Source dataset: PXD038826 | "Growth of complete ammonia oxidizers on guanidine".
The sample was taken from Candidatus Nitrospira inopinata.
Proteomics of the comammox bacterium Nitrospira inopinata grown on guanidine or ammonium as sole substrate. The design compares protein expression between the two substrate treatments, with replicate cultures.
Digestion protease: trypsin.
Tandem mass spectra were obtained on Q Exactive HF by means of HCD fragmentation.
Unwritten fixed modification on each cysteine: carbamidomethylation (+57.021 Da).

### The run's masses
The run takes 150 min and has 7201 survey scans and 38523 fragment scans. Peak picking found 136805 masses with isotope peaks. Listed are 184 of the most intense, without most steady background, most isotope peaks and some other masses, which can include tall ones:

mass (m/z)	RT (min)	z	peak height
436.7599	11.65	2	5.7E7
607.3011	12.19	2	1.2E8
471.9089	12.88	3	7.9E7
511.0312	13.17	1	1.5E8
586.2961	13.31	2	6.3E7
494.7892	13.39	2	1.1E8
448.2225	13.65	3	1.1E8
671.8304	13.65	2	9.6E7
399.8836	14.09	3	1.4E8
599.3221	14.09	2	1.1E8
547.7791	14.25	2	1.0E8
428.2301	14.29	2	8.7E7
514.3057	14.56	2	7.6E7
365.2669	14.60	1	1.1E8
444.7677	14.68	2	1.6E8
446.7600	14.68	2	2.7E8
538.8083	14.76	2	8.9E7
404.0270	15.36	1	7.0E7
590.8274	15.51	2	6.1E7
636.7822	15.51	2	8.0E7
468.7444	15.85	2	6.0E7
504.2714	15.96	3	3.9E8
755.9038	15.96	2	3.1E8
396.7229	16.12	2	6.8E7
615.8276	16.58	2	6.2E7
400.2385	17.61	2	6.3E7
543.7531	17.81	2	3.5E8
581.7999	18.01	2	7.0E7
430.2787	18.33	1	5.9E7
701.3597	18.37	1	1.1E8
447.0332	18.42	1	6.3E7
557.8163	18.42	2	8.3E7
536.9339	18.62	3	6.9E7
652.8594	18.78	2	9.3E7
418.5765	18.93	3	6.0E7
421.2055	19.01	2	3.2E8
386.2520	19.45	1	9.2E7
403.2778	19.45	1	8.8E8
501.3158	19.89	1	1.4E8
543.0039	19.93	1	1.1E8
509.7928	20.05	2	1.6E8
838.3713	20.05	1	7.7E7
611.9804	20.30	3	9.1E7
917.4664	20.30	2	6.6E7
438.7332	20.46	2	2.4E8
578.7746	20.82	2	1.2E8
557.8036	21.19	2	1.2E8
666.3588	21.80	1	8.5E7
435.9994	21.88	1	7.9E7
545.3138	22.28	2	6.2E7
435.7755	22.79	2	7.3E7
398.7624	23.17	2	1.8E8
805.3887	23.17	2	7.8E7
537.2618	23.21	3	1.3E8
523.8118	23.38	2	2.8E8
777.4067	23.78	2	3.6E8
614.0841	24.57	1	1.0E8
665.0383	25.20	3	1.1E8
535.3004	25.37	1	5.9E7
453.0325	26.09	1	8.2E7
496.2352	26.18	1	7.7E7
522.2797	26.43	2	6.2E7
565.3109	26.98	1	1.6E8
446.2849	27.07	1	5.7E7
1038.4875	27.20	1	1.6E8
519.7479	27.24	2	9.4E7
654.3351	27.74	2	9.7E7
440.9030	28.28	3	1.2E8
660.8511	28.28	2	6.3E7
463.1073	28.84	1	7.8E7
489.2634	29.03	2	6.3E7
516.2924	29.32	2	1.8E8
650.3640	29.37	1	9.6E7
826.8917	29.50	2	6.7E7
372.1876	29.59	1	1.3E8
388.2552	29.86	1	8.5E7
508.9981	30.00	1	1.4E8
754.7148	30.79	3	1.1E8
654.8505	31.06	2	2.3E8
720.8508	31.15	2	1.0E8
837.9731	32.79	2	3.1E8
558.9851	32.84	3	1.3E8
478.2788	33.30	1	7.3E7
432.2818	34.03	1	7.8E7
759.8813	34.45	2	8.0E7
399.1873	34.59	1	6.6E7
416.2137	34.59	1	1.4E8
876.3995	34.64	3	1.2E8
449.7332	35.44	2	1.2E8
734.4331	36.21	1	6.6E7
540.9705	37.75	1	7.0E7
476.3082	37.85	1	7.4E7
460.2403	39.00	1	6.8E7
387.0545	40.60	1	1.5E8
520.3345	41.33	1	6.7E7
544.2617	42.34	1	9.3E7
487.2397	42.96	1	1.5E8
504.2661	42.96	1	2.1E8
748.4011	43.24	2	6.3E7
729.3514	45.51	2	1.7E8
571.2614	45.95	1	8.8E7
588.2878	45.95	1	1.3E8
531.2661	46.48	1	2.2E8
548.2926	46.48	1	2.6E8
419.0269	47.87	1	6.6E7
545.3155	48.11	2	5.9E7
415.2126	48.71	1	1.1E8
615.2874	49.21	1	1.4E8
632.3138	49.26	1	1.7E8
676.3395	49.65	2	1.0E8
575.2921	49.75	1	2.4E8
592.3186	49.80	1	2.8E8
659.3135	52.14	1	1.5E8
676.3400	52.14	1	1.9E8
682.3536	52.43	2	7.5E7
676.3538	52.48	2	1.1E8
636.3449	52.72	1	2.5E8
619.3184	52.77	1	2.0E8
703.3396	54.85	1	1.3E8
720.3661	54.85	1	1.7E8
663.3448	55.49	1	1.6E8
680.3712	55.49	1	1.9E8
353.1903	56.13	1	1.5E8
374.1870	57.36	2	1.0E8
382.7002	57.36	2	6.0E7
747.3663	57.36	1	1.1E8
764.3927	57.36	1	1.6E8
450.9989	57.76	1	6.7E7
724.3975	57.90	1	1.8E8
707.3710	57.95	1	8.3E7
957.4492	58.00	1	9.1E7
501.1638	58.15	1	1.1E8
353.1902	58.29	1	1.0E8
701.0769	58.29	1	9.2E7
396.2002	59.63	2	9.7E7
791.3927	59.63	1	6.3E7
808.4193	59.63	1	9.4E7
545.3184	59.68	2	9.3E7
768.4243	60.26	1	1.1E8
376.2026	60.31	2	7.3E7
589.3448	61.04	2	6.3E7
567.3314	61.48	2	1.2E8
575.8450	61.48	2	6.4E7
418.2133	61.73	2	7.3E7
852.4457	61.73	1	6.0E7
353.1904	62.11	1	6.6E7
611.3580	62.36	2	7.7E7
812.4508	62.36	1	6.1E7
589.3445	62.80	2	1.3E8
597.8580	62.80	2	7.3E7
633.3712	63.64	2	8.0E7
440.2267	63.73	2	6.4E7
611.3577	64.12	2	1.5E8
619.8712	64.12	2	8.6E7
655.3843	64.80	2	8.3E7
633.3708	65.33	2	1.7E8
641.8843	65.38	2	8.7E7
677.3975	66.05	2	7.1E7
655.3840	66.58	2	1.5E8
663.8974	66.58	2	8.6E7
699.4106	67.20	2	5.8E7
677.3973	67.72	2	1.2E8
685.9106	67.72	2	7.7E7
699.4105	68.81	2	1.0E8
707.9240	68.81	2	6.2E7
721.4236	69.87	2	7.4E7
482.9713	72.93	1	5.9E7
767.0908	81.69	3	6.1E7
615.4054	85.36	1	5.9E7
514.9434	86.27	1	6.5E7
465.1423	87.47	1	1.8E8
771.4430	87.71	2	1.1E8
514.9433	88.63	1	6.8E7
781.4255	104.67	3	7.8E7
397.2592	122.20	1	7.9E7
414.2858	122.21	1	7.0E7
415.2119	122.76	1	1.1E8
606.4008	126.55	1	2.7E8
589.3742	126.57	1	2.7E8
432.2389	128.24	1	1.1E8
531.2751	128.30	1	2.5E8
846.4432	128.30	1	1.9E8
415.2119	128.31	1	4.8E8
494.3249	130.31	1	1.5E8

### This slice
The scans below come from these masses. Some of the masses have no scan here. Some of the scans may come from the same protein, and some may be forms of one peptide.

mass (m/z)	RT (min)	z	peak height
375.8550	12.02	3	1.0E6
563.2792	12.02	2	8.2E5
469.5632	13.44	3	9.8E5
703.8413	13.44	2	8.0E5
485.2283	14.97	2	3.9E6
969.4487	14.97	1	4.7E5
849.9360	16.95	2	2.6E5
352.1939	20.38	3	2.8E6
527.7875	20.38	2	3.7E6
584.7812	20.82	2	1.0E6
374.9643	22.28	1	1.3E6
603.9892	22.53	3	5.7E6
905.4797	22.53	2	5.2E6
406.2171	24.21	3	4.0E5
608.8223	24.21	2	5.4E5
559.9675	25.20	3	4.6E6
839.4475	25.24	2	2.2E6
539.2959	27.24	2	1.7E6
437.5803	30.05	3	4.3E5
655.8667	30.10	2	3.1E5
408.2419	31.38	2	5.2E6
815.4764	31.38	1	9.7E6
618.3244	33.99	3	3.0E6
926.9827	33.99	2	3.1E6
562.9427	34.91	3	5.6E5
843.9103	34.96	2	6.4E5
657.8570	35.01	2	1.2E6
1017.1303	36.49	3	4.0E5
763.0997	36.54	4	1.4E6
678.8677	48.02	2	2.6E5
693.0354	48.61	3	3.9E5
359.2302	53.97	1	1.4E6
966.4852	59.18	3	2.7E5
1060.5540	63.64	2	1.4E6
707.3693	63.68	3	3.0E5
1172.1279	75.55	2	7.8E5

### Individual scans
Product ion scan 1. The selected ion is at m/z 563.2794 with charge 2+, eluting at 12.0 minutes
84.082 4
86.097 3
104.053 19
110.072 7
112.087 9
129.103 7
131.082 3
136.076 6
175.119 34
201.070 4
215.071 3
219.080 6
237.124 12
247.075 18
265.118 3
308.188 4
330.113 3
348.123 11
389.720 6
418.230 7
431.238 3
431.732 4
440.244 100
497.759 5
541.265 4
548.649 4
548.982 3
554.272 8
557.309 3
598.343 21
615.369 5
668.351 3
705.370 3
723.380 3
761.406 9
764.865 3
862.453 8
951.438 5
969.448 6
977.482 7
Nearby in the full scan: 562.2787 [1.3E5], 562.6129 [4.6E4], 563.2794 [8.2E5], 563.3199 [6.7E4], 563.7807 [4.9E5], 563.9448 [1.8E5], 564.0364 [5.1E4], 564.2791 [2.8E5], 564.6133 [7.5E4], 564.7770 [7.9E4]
Candidates, best first:
1. MDTYGQVRR (99%)
Protein: Putative Aminomethyltransferase (NITINOP_1918, A0A0S4KUS6, Candidatus Nitrospira)
Identified fragments:
mz,ion
440.244,y7^2
175.119,y1
598.343,y5-NH3
104.053,immonium M
247.075,b2
237.124,TY-CO internal
348.123,b3
112.087,immonium R-NH3
761.406,y6-NH3
554.272,precursor-H2O^2
862.453,y7-NH3
977.482,y8-NH3
136.076,immonium Y
219.080,a2
389.720,y6^2
497.759,y8^2
951.438,b8
615.369,y5
431.732,y7-NH3^2
308.188,y5^2
431.238,y7-H2O^2
330.113,b3-H2O
265.118,TY internal

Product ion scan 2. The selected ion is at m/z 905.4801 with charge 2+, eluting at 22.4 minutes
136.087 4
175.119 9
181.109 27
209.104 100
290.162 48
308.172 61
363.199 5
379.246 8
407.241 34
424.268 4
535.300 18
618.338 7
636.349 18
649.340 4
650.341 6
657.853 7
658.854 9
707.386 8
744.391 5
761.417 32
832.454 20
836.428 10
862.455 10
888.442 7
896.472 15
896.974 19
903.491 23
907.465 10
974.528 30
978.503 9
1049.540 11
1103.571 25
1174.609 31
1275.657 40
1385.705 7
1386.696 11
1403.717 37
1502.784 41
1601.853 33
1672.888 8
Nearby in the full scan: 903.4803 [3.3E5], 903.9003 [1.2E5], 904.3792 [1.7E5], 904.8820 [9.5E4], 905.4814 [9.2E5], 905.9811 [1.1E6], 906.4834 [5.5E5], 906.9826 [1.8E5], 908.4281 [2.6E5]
Candidates, best first:
1. HAVVQTAEAAAPTSLSTR (99%)
Protein: Uncharacterized protein (NITINOP_2097, A0A0S4KUT4, Candidatus Nitrospira)
Identified fragments:
mz,ion
209.104,b2
308.172,b3
290.162,b3-H2O
1502.784,y15
1275.657,y13
1403.717,y14
407.241,b4
1601.853,y16
761.417,y7
1174.609,y12
974.528,y10
181.109,a2
1103.571,y11
903.491,y9
832.454,y8
896.974,precursor-NH3^2
535.300,b5
636.349,b6
896.472,precursor-H2O^2
1386.696,y14-NH3
1049.540,b11
907.465,b9
836.428,b8
978.503,b10
175.119,y1
707.386,b7
379.246,a4
1672.888,y17
1385.705,y14-H2O
618.338,b6-H2O
744.391,y7-NH3
363.199,y3

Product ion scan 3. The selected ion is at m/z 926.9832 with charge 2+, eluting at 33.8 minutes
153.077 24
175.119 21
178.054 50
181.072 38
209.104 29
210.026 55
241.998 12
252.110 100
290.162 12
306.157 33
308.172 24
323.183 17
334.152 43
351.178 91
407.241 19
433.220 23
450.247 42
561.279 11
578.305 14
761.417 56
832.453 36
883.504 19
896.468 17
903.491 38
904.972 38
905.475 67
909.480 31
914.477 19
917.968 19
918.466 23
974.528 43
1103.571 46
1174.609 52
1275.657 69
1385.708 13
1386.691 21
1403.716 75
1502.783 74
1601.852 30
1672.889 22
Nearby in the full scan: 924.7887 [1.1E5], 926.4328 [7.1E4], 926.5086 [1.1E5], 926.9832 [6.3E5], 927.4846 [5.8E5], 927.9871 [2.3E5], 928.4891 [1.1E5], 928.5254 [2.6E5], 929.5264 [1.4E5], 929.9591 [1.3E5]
Against scan 2, the neutral mass is about 43.01 Da heavier. Shared peaks include that scan's y10, y11, y12, y13, y14, y15, y16 and y17. Moved by the same mass: that scan's b2 to 252.110, b3 to 351.178, b4 to 450.247, b5 to 578.305.
Candidates, best first:
1. [Carbamyl]-HAVVQTAEAAAPTSLSTR (90%)
Protein: Uncharacterized protein (NITINOP_2097, A0A0S4KUT4, Candidatus Nitrospira)
Identified fragments:
mz,ion
252.110,b2
351.178,b3
1403.716,y14
1502.783,y15
1275.657,y13
761.417,y7
1174.609,y12
1103.571,y11
974.528,y10
450.247,b4
903.491,y9
181.072,b1
832.453,y8
1601.852,y16
153.077,a1
918.466,precursor-NH3^2
1672.889,y17
175.119,y1
1386.691,y14-NH3
917.968,precursor-H2O^2
323.183,a3
578.305,b5
1385.708,y14-H2O
561.279,b5-NH3

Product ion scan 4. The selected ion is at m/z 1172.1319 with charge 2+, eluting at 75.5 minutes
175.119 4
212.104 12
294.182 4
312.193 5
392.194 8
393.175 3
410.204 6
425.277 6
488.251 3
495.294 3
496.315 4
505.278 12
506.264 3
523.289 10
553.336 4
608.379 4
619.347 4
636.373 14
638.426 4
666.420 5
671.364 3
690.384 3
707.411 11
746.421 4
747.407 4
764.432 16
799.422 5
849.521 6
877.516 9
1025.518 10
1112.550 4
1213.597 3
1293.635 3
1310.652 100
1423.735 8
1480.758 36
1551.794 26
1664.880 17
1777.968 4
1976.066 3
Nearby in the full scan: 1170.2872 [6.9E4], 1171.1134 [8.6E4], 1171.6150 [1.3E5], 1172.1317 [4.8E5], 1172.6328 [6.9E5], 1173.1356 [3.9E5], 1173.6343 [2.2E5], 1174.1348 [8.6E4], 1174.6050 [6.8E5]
Candidates, best first: unidentified

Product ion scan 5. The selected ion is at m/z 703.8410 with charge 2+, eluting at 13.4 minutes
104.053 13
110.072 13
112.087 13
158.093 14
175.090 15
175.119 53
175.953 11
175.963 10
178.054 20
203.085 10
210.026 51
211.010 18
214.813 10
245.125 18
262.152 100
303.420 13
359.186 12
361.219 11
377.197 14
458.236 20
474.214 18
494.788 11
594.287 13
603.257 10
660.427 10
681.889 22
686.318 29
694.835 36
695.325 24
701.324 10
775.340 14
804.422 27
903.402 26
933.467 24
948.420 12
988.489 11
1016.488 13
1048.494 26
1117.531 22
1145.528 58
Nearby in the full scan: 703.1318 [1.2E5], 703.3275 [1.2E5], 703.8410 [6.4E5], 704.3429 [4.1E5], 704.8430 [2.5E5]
Candidates, best first:
1. MARDETAQLESR (99%)
Protein: Peptide chain release factor 1 (prfA, A0A0S4KP23, Candidatus Nitrospira)
Identified fragments:
mz,ion
262.152,y2
1145.528,b10
175.119,y1
694.835,precursor-H2O^2
804.422,y7
1048.494,y9
903.402,b8
695.325,precursor-NH3^2
933.467,y8
1117.531,a10
245.125,y2-NH3
474.214,b4
175.090,a2
158.093,y1-NH3
775.340,b7
104.053,immonium M
1016.488,b9
594.287,y10-NH3^2
112.087,immonium R-NH3
359.186,b3
988.489,a9
603.257,b5
203.085,b2

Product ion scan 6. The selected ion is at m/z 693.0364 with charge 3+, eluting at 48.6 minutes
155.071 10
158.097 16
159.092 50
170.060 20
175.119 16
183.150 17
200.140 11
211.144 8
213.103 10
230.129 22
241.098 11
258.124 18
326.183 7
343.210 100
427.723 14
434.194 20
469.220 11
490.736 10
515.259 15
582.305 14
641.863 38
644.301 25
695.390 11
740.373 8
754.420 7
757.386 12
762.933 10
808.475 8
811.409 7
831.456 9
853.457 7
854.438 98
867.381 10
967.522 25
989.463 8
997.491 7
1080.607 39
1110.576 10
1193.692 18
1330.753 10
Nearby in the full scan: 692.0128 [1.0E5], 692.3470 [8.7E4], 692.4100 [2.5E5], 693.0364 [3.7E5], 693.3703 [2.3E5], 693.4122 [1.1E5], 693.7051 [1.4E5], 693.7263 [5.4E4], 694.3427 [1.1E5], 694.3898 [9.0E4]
Candidates, best first:
1. WAGTPYAHIIIPIEGDPAR (99%)
Protein: Uncharacterized protein (NITINOP_2097, A0A0S4KUT4, Candidatus Nitrospira)
Identified fragments:
mz,ion
343.210,y3
854.438,y8
159.092,immonium W
1080.607,y10
644.301,y6
967.522,y9
230.129,a2
1193.692,y11
258.124,b2
183.150,IP-CO internal
175.119,y1
515.259,y5
427.723,y8^2
582.305,PYAHI internal
757.386,y7
695.390,PYAHII internal
469.220,PYAH internal
1110.576,b10
1330.753,y12
831.456,y15^2
211.144,IP internal
326.183,y3-NH3
997.491,b9

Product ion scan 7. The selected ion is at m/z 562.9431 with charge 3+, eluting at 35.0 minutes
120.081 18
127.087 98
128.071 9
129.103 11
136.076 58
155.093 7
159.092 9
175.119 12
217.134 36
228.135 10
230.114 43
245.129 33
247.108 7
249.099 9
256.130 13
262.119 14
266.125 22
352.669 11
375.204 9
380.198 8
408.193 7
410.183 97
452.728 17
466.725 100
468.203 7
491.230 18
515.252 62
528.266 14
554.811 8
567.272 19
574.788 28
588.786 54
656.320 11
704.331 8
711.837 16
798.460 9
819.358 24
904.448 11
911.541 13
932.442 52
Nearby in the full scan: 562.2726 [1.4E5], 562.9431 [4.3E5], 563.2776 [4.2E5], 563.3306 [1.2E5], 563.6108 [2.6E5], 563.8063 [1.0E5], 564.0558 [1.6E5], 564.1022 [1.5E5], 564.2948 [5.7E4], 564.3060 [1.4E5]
Candidates, best first:
1. HQAMVHDLPFYTK[Carbamyl]G (90%)
Protein: Putative Aminomethyltransferase (NITINOP_1918, A0A0S4KUS6, Candidatus Nitrospira)
Identified fragments:
mz,ion
466.725,b8^2
410.183,b7^2
515.252,b9^2
136.076,immonium Y
588.786,b10^2
932.442,b8
230.114,y2-NH3
217.134,PF-CO internal
245.129,PF internal
819.358,b7
266.125,b2
567.272,b5
120.081,immonium F
711.837,b12-H2O^2
256.130,y4^2
904.448,a8
352.669,b6^2
249.099,b2-NH3
704.331,b6
468.203,b4
408.193,PFY internal

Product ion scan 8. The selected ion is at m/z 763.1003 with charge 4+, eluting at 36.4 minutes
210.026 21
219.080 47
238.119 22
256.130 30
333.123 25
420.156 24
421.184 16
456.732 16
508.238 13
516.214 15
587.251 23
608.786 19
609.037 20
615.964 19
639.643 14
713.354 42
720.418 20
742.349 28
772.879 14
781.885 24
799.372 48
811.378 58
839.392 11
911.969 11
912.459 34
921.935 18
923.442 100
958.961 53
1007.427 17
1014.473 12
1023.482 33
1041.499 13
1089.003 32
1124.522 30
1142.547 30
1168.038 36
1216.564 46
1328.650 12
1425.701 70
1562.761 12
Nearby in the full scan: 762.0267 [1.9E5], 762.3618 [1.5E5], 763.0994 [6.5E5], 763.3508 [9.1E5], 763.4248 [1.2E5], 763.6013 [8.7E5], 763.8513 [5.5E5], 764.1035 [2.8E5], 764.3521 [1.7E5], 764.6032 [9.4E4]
Candidates, best first:
1. SMNSPTPSAMEAPADHPSVTELGPHMMAR (99%)
Protein: Uncharacterized protein (NITINOP_2097, A0A0S4KUT4, Candidatus Nitrospira)
Identified fragments:
mz,ion
923.442,y17^2
1425.701,y13
811.378,y23^3
958.961,y18^2
799.372,y7
219.080,b2
1216.564,y23^2
713.354,y13^2
1168.038,y22^2
912.459,y8
1023.482,y19^2
1089.003,y20^2
1124.522,y21^2
1142.547,y10
256.130,PSA internal
742.349,y6
333.123,b3
781.885,y14^2
420.156,b4
587.251,PSAMEA internal
238.119,PSA-H2O internal
615.964,y17^3
421.184,PADH internal
456.732,y8^2
516.214,PSAME internal
639.643,y18^3
772.879,y14-H2O^2
508.238,y4
1041.499,y9
1014.473,y19-H2O^2
1328.650,y12
1562.761,y14
839.392,y15^2

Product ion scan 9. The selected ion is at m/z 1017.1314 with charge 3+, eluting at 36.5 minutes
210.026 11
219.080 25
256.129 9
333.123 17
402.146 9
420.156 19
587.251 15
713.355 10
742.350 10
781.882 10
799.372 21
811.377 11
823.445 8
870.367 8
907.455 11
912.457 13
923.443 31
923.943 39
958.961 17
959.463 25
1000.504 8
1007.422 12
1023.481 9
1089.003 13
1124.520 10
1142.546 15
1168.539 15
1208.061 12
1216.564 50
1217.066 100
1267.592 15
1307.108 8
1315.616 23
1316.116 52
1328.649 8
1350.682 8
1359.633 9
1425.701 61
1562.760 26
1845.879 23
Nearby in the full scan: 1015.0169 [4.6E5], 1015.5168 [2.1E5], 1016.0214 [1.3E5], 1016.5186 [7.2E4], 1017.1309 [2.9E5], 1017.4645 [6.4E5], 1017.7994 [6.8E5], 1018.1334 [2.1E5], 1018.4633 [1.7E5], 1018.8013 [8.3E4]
The same neutral mass as scan 8, in a different charge state and at about the same time. Shared peaks include that scan's y14, y14^2, y17^2, y18^2, y19^2, y20^2, y21^2 and y23^2.
Candidates, best first:
1. SMNSPTPSAMEAPADHPSVTELGPHMMAR (99%)
Protein: Uncharacterized protein (NITINOP_2097, A0A0S4KUT4, Candidatus Nitrospira)
Identified fragments:
mz,ion
1217.066,y23^2 M+1
1425.701,y13
1316.116,y25^2 M+1
1216.564,y23^2
923.943,y17^2 M+1
923.443,y17^2
1562.760,y14
219.080,b2
959.463,y18^2 M+1
1845.879,y17
1315.616,y25^2
799.372,y7
420.156,b4
958.961,y18^2
333.123,b3
587.251,PSAMEA internal
1142.546,y10
1089.003,y20^2
912.457,y8
1208.061,y23-NH3^2
713.355,y13^2
1124.520,y21^2
742.350,y6
781.882,y14^2
1023.481,y19^2
256.129,PSA internal
402.146,b4-H2O
1307.108,y25-NH3^2
1328.649,y12

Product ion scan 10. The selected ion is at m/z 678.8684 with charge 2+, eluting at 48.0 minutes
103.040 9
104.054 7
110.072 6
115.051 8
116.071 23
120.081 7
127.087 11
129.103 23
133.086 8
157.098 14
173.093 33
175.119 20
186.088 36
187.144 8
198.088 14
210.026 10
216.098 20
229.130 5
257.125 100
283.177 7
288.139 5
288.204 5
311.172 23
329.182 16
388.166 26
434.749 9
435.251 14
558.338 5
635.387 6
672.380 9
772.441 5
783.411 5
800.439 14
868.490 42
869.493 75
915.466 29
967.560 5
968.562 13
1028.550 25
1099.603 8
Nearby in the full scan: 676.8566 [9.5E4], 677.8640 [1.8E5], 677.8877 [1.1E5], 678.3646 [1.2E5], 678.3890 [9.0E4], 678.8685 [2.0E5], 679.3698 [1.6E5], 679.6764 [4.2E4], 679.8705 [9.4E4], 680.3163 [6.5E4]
Candidates, best first:
1. [Carbamyl]-ATILDQNGNVLR (85%)
Protein: Uncharacterized protein (NITINOP_2097, A0A0S4KUT4, Candidatus Nitrospira)
Identified fragments:
mz,ion
915.466,y8
1028.550,y9
311.172,b3-H2O
216.098,b2
175.119,y1
329.182,b3
800.439,y7
198.088,b2-H2O
672.380,y6
115.051,b1
288.204,y2
558.338,y5
783.411,y7-NH3

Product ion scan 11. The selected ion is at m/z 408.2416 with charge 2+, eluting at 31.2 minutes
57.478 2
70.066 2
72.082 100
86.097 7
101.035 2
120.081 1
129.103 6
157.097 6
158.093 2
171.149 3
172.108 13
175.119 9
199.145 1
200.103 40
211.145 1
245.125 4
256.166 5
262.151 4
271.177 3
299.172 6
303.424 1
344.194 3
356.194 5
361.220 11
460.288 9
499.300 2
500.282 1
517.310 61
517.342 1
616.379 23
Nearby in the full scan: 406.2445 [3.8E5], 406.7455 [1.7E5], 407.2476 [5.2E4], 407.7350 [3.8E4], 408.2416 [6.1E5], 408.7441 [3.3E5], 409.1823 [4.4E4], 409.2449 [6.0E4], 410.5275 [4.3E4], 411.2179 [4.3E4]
Candidates, best first:
1. [Carbamyl]-GVVGVVSR (90%)
Protein: Succinate--CoA ligase [ADP-forming] subunit alpha (sucD, A0A0S4KPB5, Candidatus Nitrospira)
Identified fragments:
mz,ion
72.082,immonium V
517.310,y5
200.103,b2
616.379,y6
172.108,a2
361.220,y3
175.119,y1
460.288,y4
299.172,b3
129.103,VG-CO internal
157.097,VG internal
356.194,b4
256.166,VVG internal
245.125,y2-NH3
262.151,y2
271.177,a3
344.194,y3-NH3
171.149,VV-CO internal
101.035,b1
158.093,y1-NH3
499.300,y5-H2O
500.282,y5-NH3
199.145,VV internal

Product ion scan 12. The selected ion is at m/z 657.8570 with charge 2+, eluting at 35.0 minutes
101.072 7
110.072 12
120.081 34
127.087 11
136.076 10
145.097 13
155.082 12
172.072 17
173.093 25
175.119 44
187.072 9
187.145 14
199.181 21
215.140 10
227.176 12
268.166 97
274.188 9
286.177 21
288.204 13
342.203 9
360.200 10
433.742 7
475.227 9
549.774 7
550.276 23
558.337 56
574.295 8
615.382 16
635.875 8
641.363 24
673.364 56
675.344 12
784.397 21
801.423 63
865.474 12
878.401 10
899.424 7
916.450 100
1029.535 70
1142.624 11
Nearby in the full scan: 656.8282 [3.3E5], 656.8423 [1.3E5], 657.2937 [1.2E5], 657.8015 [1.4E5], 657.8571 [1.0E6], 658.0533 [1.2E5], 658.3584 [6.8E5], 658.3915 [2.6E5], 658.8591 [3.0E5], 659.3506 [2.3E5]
Against scan 10, this peptide measures about 42.02 Da lighter. Shared peaks include that scan's y1, y2 and y5.
Candidates, best first:
1. ATILDQN[Deamidated]GNVLR (99%)
Protein: Uncharacterized protein (NITINOP_2097, A0A0S4KUT4, Candidatus Nitrospira)
Identified fragments:
mz,ion
916.450,y8
268.166,b3-H2O
1029.535,y9
801.423,y7
558.337,y5
673.364,y6
175.119,y1
173.093,b2
286.177,b3
784.397,y7-NH3
199.181,IL-CO internal
172.072,GN internal
187.145,TI-CO internal
288.204,y2
145.097,a2
227.176,IL internal
155.082,b2-H2O
1142.624,y10
215.140,TI internal
342.203,ILD internal
899.424,y8-NH3
101.072,immonium Q

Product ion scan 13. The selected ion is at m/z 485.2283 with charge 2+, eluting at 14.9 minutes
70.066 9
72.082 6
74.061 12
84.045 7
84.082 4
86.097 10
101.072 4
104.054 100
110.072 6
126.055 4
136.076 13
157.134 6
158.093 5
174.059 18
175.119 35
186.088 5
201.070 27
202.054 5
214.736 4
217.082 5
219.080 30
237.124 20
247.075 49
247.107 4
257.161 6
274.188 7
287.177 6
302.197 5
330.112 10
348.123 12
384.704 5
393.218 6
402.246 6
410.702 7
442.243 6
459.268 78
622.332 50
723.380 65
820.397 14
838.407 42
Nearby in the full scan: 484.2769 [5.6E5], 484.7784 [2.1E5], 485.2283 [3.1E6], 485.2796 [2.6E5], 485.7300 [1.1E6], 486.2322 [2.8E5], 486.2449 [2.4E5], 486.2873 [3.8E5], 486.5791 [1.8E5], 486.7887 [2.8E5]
Relative to scan 1, the neutral mass is about 156.10 Da lighter. Recurring here: that scan's b2, b3 and y1. Moved by the same mass: that scan's y5 to 459.268 (y4 here).
Candidates, best first:
1. MDTYGQVR (99%)
Protein: Putative Aminomethyltransferase (NITINOP_1918, A0A0S4KUS6, Candidatus Nitrospira)
Identified fragments:
mz,ion
104.054,immonium M
459.268,y4
723.380,y6
622.332,y5
247.075,b2
838.407,y7
175.119,y1
219.080,a2
820.397,y7-H2O
136.076,immonium Y
74.061,immonium T
348.123,b3
330.112,b3-H2O
274.188,y2
410.702,y7-H2O^2
84.045,immonium Q-NH3
402.246,y3
257.161,y2-NH3
72.082,immonium V
442.243,y4-NH3
217.082,DT internal
158.093,y1-NH3
186.088,GQ internal
101.072,immonium Q

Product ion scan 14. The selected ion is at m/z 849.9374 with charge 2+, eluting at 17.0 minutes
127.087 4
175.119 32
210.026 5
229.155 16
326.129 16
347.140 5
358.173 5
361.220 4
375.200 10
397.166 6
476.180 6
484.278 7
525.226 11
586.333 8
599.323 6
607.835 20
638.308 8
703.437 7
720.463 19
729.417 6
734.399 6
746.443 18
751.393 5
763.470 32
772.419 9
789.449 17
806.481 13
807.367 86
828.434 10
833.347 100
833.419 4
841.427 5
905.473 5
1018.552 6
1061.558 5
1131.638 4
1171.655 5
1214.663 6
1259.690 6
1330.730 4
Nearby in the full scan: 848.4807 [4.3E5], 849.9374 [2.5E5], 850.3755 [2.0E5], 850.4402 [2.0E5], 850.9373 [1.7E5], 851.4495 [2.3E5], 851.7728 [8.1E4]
Candidates, best first:
1. MGHAGAIISGGK[Carbamyl]GTAAEK (25%)
2. MGHAGAIISGGKGTAAEK[Carbamyl] (10%)
The peaks do not settle the modification site.
Protein: Succinate--CoA ligase [ADP-forming] subunit alpha (sucD, A0A0S4KPB5, Candidatus Nitrospira), if the peptide is right
Identified fragments for the first candidate:
mz,ion
326.129,b3
525.226,b6
638.308,b7
397.166,b4
751.393,b8
841.427,precursor-NH3^2
1061.558,y11

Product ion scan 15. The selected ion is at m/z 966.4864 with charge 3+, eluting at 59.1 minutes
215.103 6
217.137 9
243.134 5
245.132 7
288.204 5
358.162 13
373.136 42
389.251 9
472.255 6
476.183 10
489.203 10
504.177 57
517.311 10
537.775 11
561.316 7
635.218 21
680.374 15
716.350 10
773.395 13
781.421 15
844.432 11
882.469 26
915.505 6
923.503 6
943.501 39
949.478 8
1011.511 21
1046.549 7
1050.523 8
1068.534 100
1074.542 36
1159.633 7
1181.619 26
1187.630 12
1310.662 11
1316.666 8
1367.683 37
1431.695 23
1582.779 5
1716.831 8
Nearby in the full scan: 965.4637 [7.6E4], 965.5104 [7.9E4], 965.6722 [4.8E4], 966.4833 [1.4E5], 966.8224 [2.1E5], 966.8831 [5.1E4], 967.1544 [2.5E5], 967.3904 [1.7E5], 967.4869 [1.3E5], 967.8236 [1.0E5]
Candidates, best first:
1. LYRQPDAVMIEDVGEIGETTYQTLR (99%)
Protein: Putative Aminomethyltransferase (NITINOP_1918, A0A0S4KUS6, Candidatus Nitrospira)
Identified fragments:
mz,ion
1068.534,y9
943.501,b8
1367.683,y12
1074.542,b9
1181.619,y10
882.469,y7
1431.695,b12
1011.511,y8
781.421,y6
680.374,y5
773.395,b6
358.162,IED internal
1187.630,b10
537.775,b9^2
1310.662,y11
844.432,b7
489.203,MIED internal
716.350,b12^2
517.311,y4
217.137,MI-CO internal
389.251,y3
1716.831,b15
1050.523,y9-H2O
1316.666,b11
561.316,b4
1159.633,a10
245.132,MI internal
1046.549,a9
915.505,a8
472.255,b8^2
215.103,DV internal
288.204,y2
243.134,IE internal

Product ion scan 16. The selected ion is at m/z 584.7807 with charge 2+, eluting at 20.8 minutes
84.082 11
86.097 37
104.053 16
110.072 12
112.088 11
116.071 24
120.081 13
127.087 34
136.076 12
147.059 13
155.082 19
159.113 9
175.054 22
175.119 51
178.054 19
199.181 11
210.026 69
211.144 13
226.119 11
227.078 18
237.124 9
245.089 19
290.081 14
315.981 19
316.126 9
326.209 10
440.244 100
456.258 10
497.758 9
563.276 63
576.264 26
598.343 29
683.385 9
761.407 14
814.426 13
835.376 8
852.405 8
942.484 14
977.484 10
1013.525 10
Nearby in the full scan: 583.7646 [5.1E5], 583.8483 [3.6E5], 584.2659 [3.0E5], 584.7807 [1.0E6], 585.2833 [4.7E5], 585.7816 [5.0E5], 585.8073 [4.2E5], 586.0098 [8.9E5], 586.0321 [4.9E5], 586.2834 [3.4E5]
Candidates, best first:
1. [Carbamyl]-MDTYGQVRR (40%)
Protein: Putative Aminomethyltransferase (NITINOP_1918, A0A0S4KUS6, Candidatus Nitrospira), if the peptide is right
Identified fragments:
mz,ion
440.244,y7^2
175.119,y1
598.343,y5-NH3
576.264,precursor-NH3^2
175.054,b1
104.053,immonium M
761.407,y6-NH3
290.081,b2
147.059,a1
136.076,immonium Y
112.088,immonium R-NH3
977.484,y8-NH3
497.758,y8^2

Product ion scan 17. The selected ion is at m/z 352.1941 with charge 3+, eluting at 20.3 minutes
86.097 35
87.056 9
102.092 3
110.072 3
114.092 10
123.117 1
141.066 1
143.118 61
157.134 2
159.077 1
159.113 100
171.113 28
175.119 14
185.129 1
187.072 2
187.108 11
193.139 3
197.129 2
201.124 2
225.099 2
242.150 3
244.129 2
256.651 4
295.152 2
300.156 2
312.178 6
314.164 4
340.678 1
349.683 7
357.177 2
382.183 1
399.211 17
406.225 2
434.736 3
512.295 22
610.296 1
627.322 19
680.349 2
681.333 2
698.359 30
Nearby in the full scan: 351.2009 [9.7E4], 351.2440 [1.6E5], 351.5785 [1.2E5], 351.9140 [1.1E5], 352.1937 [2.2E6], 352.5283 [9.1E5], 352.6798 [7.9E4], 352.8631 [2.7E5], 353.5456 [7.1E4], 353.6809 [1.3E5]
Candidates, best first:
1. SVGLADLSHR (99%)
Protein: Putative Aminomethyltransferase (NITINOP_1918, A0A0S4KUS6, Candidatus Nitrospira)
Identified fragments:
mz,ion
159.113,a2
143.118,GL-CO internal
86.097,immonium L/I
698.359,y6
171.113,GL internal
512.295,y4
627.322,y5
399.211,y3
175.119,y1
187.108,b2
349.683,y6^2
312.178,y2
314.164,y5^2
256.651,y4^2
242.150,GLA internal
110.072,immonium H
434.736,y8^2
357.177,GLAD internal
201.124,LS internal
187.072,AD internal
681.333,y6-NH3
406.225,y7^2
157.134,LA-CO internal
300.156,LAD internal
295.152,y2-NH3
244.129,b3
225.099,SH internal
680.349,y6-H2O
185.129,LA internal
382.183,y3-NH3
340.678,y6-H2O^2
610.296,y5-NH3
159.077,AD-CO internal

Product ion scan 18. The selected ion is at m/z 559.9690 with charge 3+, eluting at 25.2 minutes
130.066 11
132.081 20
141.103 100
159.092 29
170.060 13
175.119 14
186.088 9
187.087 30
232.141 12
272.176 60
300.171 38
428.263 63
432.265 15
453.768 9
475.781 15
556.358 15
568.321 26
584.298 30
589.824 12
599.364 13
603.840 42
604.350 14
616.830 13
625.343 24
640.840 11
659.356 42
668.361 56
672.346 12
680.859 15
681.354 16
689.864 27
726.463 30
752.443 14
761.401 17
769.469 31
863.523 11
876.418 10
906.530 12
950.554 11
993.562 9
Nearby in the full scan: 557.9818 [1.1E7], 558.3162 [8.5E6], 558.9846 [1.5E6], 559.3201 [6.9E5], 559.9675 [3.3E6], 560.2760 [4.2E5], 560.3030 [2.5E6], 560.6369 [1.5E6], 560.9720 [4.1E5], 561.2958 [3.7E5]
Candidates, best first:
1. [Carbamyl]-LWEAGQSHGIKPVGR (65%)
2. LWEAGQSHGIK[Carbamyl]PVGR (15%)
The peaks do not settle the modification site.
Protein: Putative Aminomethyltransferase (NITINOP_1918, A0A0S4KUS6, Candidatus Nitrospira), if the peptide is right
Identified fragments for the first candidate:
mz,ion
428.263,y4
668.361,y13^2
603.840,y12^2
659.356,y13-H2O^2
726.463,y7
159.092,immonium W
568.321,y11^2
761.401,y14^2
475.781,y9^2
432.265,y8^2
556.358,y5
175.119,y1
232.141,y2
863.523,y8
950.554,y9
186.088,GQ internal

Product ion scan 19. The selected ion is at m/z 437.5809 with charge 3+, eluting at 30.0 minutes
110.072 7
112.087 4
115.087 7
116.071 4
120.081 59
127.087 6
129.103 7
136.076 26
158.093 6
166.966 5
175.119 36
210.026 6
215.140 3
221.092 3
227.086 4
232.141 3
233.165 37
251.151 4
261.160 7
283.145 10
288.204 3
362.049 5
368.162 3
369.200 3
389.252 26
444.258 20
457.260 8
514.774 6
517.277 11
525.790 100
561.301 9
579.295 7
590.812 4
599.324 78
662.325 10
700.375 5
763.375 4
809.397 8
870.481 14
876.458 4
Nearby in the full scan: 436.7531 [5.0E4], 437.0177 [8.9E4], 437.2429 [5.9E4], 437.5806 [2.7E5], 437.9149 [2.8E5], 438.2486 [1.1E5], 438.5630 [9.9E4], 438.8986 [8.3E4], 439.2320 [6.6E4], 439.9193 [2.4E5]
Candidates, best first:
1. IFYGLRGDTLR (98%)
Protein: Uncharacterized protein (NITINOP_1170, A0A0S4KNV6, Candidatus Nitrospira)
Identified fragments:
mz,ion
525.790,y9^2
599.324,y10^2
120.081,immonium F
233.165,a2
175.119,y1
136.076,immonium Y
389.252,y3
444.258,y8^2
870.481,y8-NH3
517.277,y9-NH3^2
561.301,y5
261.160,b2
158.093,y1-NH3
700.375,y6-NH3
590.812,y10-NH3^2
112.087,immonium R-NH3
221.092,YG internal
215.140,TL internal
288.204,y2
368.162,FYG internal

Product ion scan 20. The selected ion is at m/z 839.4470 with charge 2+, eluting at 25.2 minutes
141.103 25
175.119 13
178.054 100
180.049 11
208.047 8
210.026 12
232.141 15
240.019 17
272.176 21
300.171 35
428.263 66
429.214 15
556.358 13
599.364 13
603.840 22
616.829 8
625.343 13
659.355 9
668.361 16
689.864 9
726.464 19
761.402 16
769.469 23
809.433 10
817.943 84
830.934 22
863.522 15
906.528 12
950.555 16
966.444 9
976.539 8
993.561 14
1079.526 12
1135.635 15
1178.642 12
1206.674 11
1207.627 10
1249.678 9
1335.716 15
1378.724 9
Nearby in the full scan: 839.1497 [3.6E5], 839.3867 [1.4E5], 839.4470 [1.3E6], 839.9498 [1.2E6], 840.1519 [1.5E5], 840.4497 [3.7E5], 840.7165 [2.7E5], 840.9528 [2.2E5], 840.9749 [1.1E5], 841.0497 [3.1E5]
Candidates, best first:
1. LWEAGQSHGIK[Carbamyl]PVGR (90%)
Protein: Putative Aminomethyltransferase (NITINOP_1918, A0A0S4KUS6, Candidatus Nitrospira)
Identified fragments:
mz,ion
428.263,y4
300.171,b2
769.469,y7
830.934,precursor-NH3^2
272.176,a2
232.141,y2
429.214,b3
993.561,y9
175.119,y1
625.343,y12^2
599.364,y5
906.528,y8
1079.526,b10
1178.642,y11
1249.678,y12
689.864,y13^2
966.444,b9
1378.724,y13
616.829,y12-NH3^2
976.539,y9-NH3

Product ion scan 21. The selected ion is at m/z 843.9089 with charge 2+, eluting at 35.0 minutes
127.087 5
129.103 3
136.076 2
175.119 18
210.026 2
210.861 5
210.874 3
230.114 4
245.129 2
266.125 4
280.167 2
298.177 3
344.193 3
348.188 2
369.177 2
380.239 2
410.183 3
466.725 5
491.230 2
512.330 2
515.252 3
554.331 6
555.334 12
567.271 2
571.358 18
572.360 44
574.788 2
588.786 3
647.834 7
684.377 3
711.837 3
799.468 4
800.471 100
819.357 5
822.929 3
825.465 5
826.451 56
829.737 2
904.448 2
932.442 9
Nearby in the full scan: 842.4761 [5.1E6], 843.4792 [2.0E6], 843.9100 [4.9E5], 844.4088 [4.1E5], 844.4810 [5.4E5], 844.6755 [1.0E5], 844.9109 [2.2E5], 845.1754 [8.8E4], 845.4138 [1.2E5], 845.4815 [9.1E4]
Candidates, best first:
1. HQAMVHDLPFYTK[Carbamyl]G (40%)
Protein: Putative Aminomethyltransferase (NITINOP_1918, A0A0S4KUS6, Candidatus Nitrospira), if the peptide is right
Identified fragments:
mz,ion
932.442,b8
819.357,b7
466.725,b8^2
230.114,y2-NH3
266.125,b2
588.786,b10^2
410.183,b7^2
515.252,b9^2
711.837,b12-H2O^2
136.076,immonium Y
567.271,b5
904.448,a8
348.188,y3

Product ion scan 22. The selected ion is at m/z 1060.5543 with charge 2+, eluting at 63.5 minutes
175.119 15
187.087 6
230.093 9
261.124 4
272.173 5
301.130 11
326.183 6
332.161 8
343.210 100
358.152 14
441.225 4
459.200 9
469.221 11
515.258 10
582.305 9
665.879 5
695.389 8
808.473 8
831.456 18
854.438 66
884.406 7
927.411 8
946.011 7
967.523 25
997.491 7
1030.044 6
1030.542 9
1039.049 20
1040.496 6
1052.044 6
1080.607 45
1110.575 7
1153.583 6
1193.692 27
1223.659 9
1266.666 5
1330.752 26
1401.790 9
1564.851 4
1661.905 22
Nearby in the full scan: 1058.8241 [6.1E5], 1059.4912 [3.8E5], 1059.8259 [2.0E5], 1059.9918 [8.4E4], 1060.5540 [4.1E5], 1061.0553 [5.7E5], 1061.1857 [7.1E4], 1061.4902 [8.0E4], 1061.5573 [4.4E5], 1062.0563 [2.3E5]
Against scan 6, the neutral mass is about 43.01 Da heavier. Shared peaks include that scan's y3, y5, y8, y9, y10, y11, y12 and y15^2. Moved by the same mass: scan 6's b2 to 301.130, b9 to 1040.496, b10 to 1153.583.
Candidates, best first:
1. [Carbamyl]-WAGTPYAHIIIPIEGDPAR (90%)
Protein: Uncharacterized protein (NITINOP_2097, A0A0S4KUT4, Candidatus Nitrospira)
Identified fragments:
mz,ion
343.210,y3
854.438,y8
1080.607,y10
1193.692,y11
1330.752,y12
967.523,y9
1661.905,y15
831.456,y15^2
175.119,y1
358.152,b3
301.130,b2
469.221,PYAH internal
515.258,y5
1401.790,y13
582.305,PYAHI internal
459.200,b4
230.093,b1
927.411,b8
695.389,PYAHII internal
332.161,PYA internal
946.011,y18^2
1040.496,b9
1153.583,b10
326.183,y3-NH3
1052.044,precursor-NH3^2
1266.666,b11
665.879,y12^2
1564.851,y14
261.124,PY internal

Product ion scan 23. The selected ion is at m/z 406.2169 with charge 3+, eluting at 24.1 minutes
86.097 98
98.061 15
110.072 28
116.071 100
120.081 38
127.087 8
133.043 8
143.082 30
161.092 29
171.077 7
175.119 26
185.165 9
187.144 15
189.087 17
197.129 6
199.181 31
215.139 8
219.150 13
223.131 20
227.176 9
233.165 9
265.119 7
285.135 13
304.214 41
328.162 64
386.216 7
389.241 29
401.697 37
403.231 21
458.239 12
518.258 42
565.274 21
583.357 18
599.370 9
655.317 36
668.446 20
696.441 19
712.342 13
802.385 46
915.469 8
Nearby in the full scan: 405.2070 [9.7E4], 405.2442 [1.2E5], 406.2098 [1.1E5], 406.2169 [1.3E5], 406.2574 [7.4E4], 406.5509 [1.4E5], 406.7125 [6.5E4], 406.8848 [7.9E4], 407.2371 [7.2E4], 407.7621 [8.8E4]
Candidates, best first:
1. STLIFHDVER (99%)
Protein: Alpha-glucan phosphorylase (glgP, A0A0S4KMM3, Candidatus Nitrospira)
Identified fragments:
mz,ion
86.097,immonium L/I
328.162,y5^2
802.385,y6
518.258,y4
120.081,immonium F
401.697,y6^2
655.317,y5
199.181,LI-CO internal
161.092,a2
110.072,immonium H
175.119,y1
403.231,y3
189.087,b2
187.144,TL-CO internal
285.135,FH internal
458.239,y7^2
227.176,LI internal
215.139,TL internal
915.469,y7
171.077,b2-H2O
197.129,TL-H2O internal

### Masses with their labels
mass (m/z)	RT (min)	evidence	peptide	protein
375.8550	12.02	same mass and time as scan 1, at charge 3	MDTYGQVRR	Putative Aminomethyltransferase (A0A0S4KUS6)
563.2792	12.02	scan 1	MDTYGQVRR	Putative Aminomethyltransferase (A0A0S4KUS6)
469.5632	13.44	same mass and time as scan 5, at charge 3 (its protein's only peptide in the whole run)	MARDETAQLESR	prfA (rests on one peptide)
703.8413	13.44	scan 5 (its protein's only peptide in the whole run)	MARDETAQLESR	prfA (rests on one peptide)
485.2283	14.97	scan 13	MDTYGQVR	Putative Aminomethyltransferase (A0A0S4KUS6)
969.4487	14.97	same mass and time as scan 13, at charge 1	MDTYGQVR	Putative Aminomethyltransferase (A0A0S4KUS6)
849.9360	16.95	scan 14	MGHAGAIISGGK[Carbamyl]GTAAEK (only a guess)	sucD, if the peptide is right
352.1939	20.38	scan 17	SVGLADLSHR	Putative Aminomethyltransferase (A0A0S4KUS6)
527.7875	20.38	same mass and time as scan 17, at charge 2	SVGLADLSHR	Putative Aminomethyltransferase (A0A0S4KUS6)
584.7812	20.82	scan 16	[Carbamyl]-MDTYGQVRR (only a guess)	Putative Aminomethyltransferase (A0A0S4KUS6), if the peptide is right
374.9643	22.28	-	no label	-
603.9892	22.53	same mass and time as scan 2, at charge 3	HAVVQTAEAAAPTSLSTR	Uncharacterized protein (A0A0S4KUT4)
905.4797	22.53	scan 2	HAVVQTAEAAAPTSLSTR	Uncharacterized protein (A0A0S4KUT4)
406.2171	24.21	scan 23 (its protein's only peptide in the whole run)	STLIFHDVER	glgP (rests on one peptide)
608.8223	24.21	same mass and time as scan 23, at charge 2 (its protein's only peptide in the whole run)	STLIFHDVER	glgP (rests on one peptide)
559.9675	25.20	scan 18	[Carbamyl]-LWEAGQSHGIKPVGR (uncertain)	Putative Aminomethyltransferase (A0A0S4KUS6), if the peptide is right
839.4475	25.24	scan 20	LWEAGQSHGIK[Carbamyl]PVGR	Putative Aminomethyltransferase (A0A0S4KUS6)
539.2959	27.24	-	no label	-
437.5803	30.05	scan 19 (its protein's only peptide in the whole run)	IFYGLRGDTLR	Uncharacterized protein (A0A0S4KNV6) (rests on one peptide)
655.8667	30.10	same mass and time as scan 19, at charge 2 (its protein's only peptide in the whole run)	IFYGLRGDTLR	Uncharacterized protein (A0A0S4KNV6) (rests on one peptide)
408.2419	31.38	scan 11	[Carbamyl]-GVVGVVSR	sucD
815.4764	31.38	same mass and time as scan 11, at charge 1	[Carbamyl]-GVVGVVSR	sucD
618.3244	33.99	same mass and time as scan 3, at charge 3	[Carbamyl]-HAVVQTAEAAAPTSLSTR	Uncharacterized protein (A0A0S4KUT4)
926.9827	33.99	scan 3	[Carbamyl]-HAVVQTAEAAAPTSLSTR	Uncharacterized protein (A0A0S4KUT4)
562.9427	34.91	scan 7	HQAMVHDLPFYTK[Carbamyl]G	Putative Aminomethyltransferase (A0A0S4KUS6)
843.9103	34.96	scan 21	HQAMVHDLPFYTK[Carbamyl]G (only a guess)	Putative Aminomethyltransferase (A0A0S4KUS6), if the peptide is right
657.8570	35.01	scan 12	ATILDQN[Deamidated]GNVLR	Uncharacterized protein (A0A0S4KUT4)
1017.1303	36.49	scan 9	SMNSPTPSAMEAPADHPSVTELGPHMMAR	Uncharacterized protein (A0A0S4KUT4)
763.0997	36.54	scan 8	SMNSPTPSAMEAPADHPSVTELGPHMMAR	Uncharacterized protein (A0A0S4KUT4)
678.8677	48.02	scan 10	[Carbamyl]-ATILDQNGNVLR	Uncharacterized protein (A0A0S4KUT4)
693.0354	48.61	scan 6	WAGTPYAHIIIPIEGDPAR	Uncharacterized protein (A0A0S4KUT4)
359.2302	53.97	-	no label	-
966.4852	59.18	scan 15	LYRQPDAVMIEDVGEIGETTYQTLR	Putative Aminomethyltransferase (A0A0S4KUS6)
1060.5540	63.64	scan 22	[Carbamyl]-WAGTPYAHIIIPIEGDPAR	Uncharacterized protein (A0A0S4KUT4)
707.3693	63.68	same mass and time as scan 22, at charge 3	[Carbamyl]-WAGTPYAHIIIPIEGDPAR	Uncharacterized protein (A0A0S4KUT4)
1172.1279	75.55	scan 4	no label	-

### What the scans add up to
- Scans 1, 7, 13, 15, 17 and 20: 6 peptides of Putative Aminomethyltransferase (NITINOP_1918, A0A0S4KUS6, Candidatus Nitrospira). These scans cover residues 42-51, 99-123, 210-224, 275-283 and 350-363 of its 363 residues. Scans 16, 18 and 21 may belong here too.
- Scans 2, 3, 6, 8, 9, 10, 12 and 22: 4 peptides of Uncharacterized protein (NITINOP_2097, A0A0S4KUT4, Candidatus Nitrospira). These scans cover residues 42-71, 127-155 and 178-196 of its 196 residues.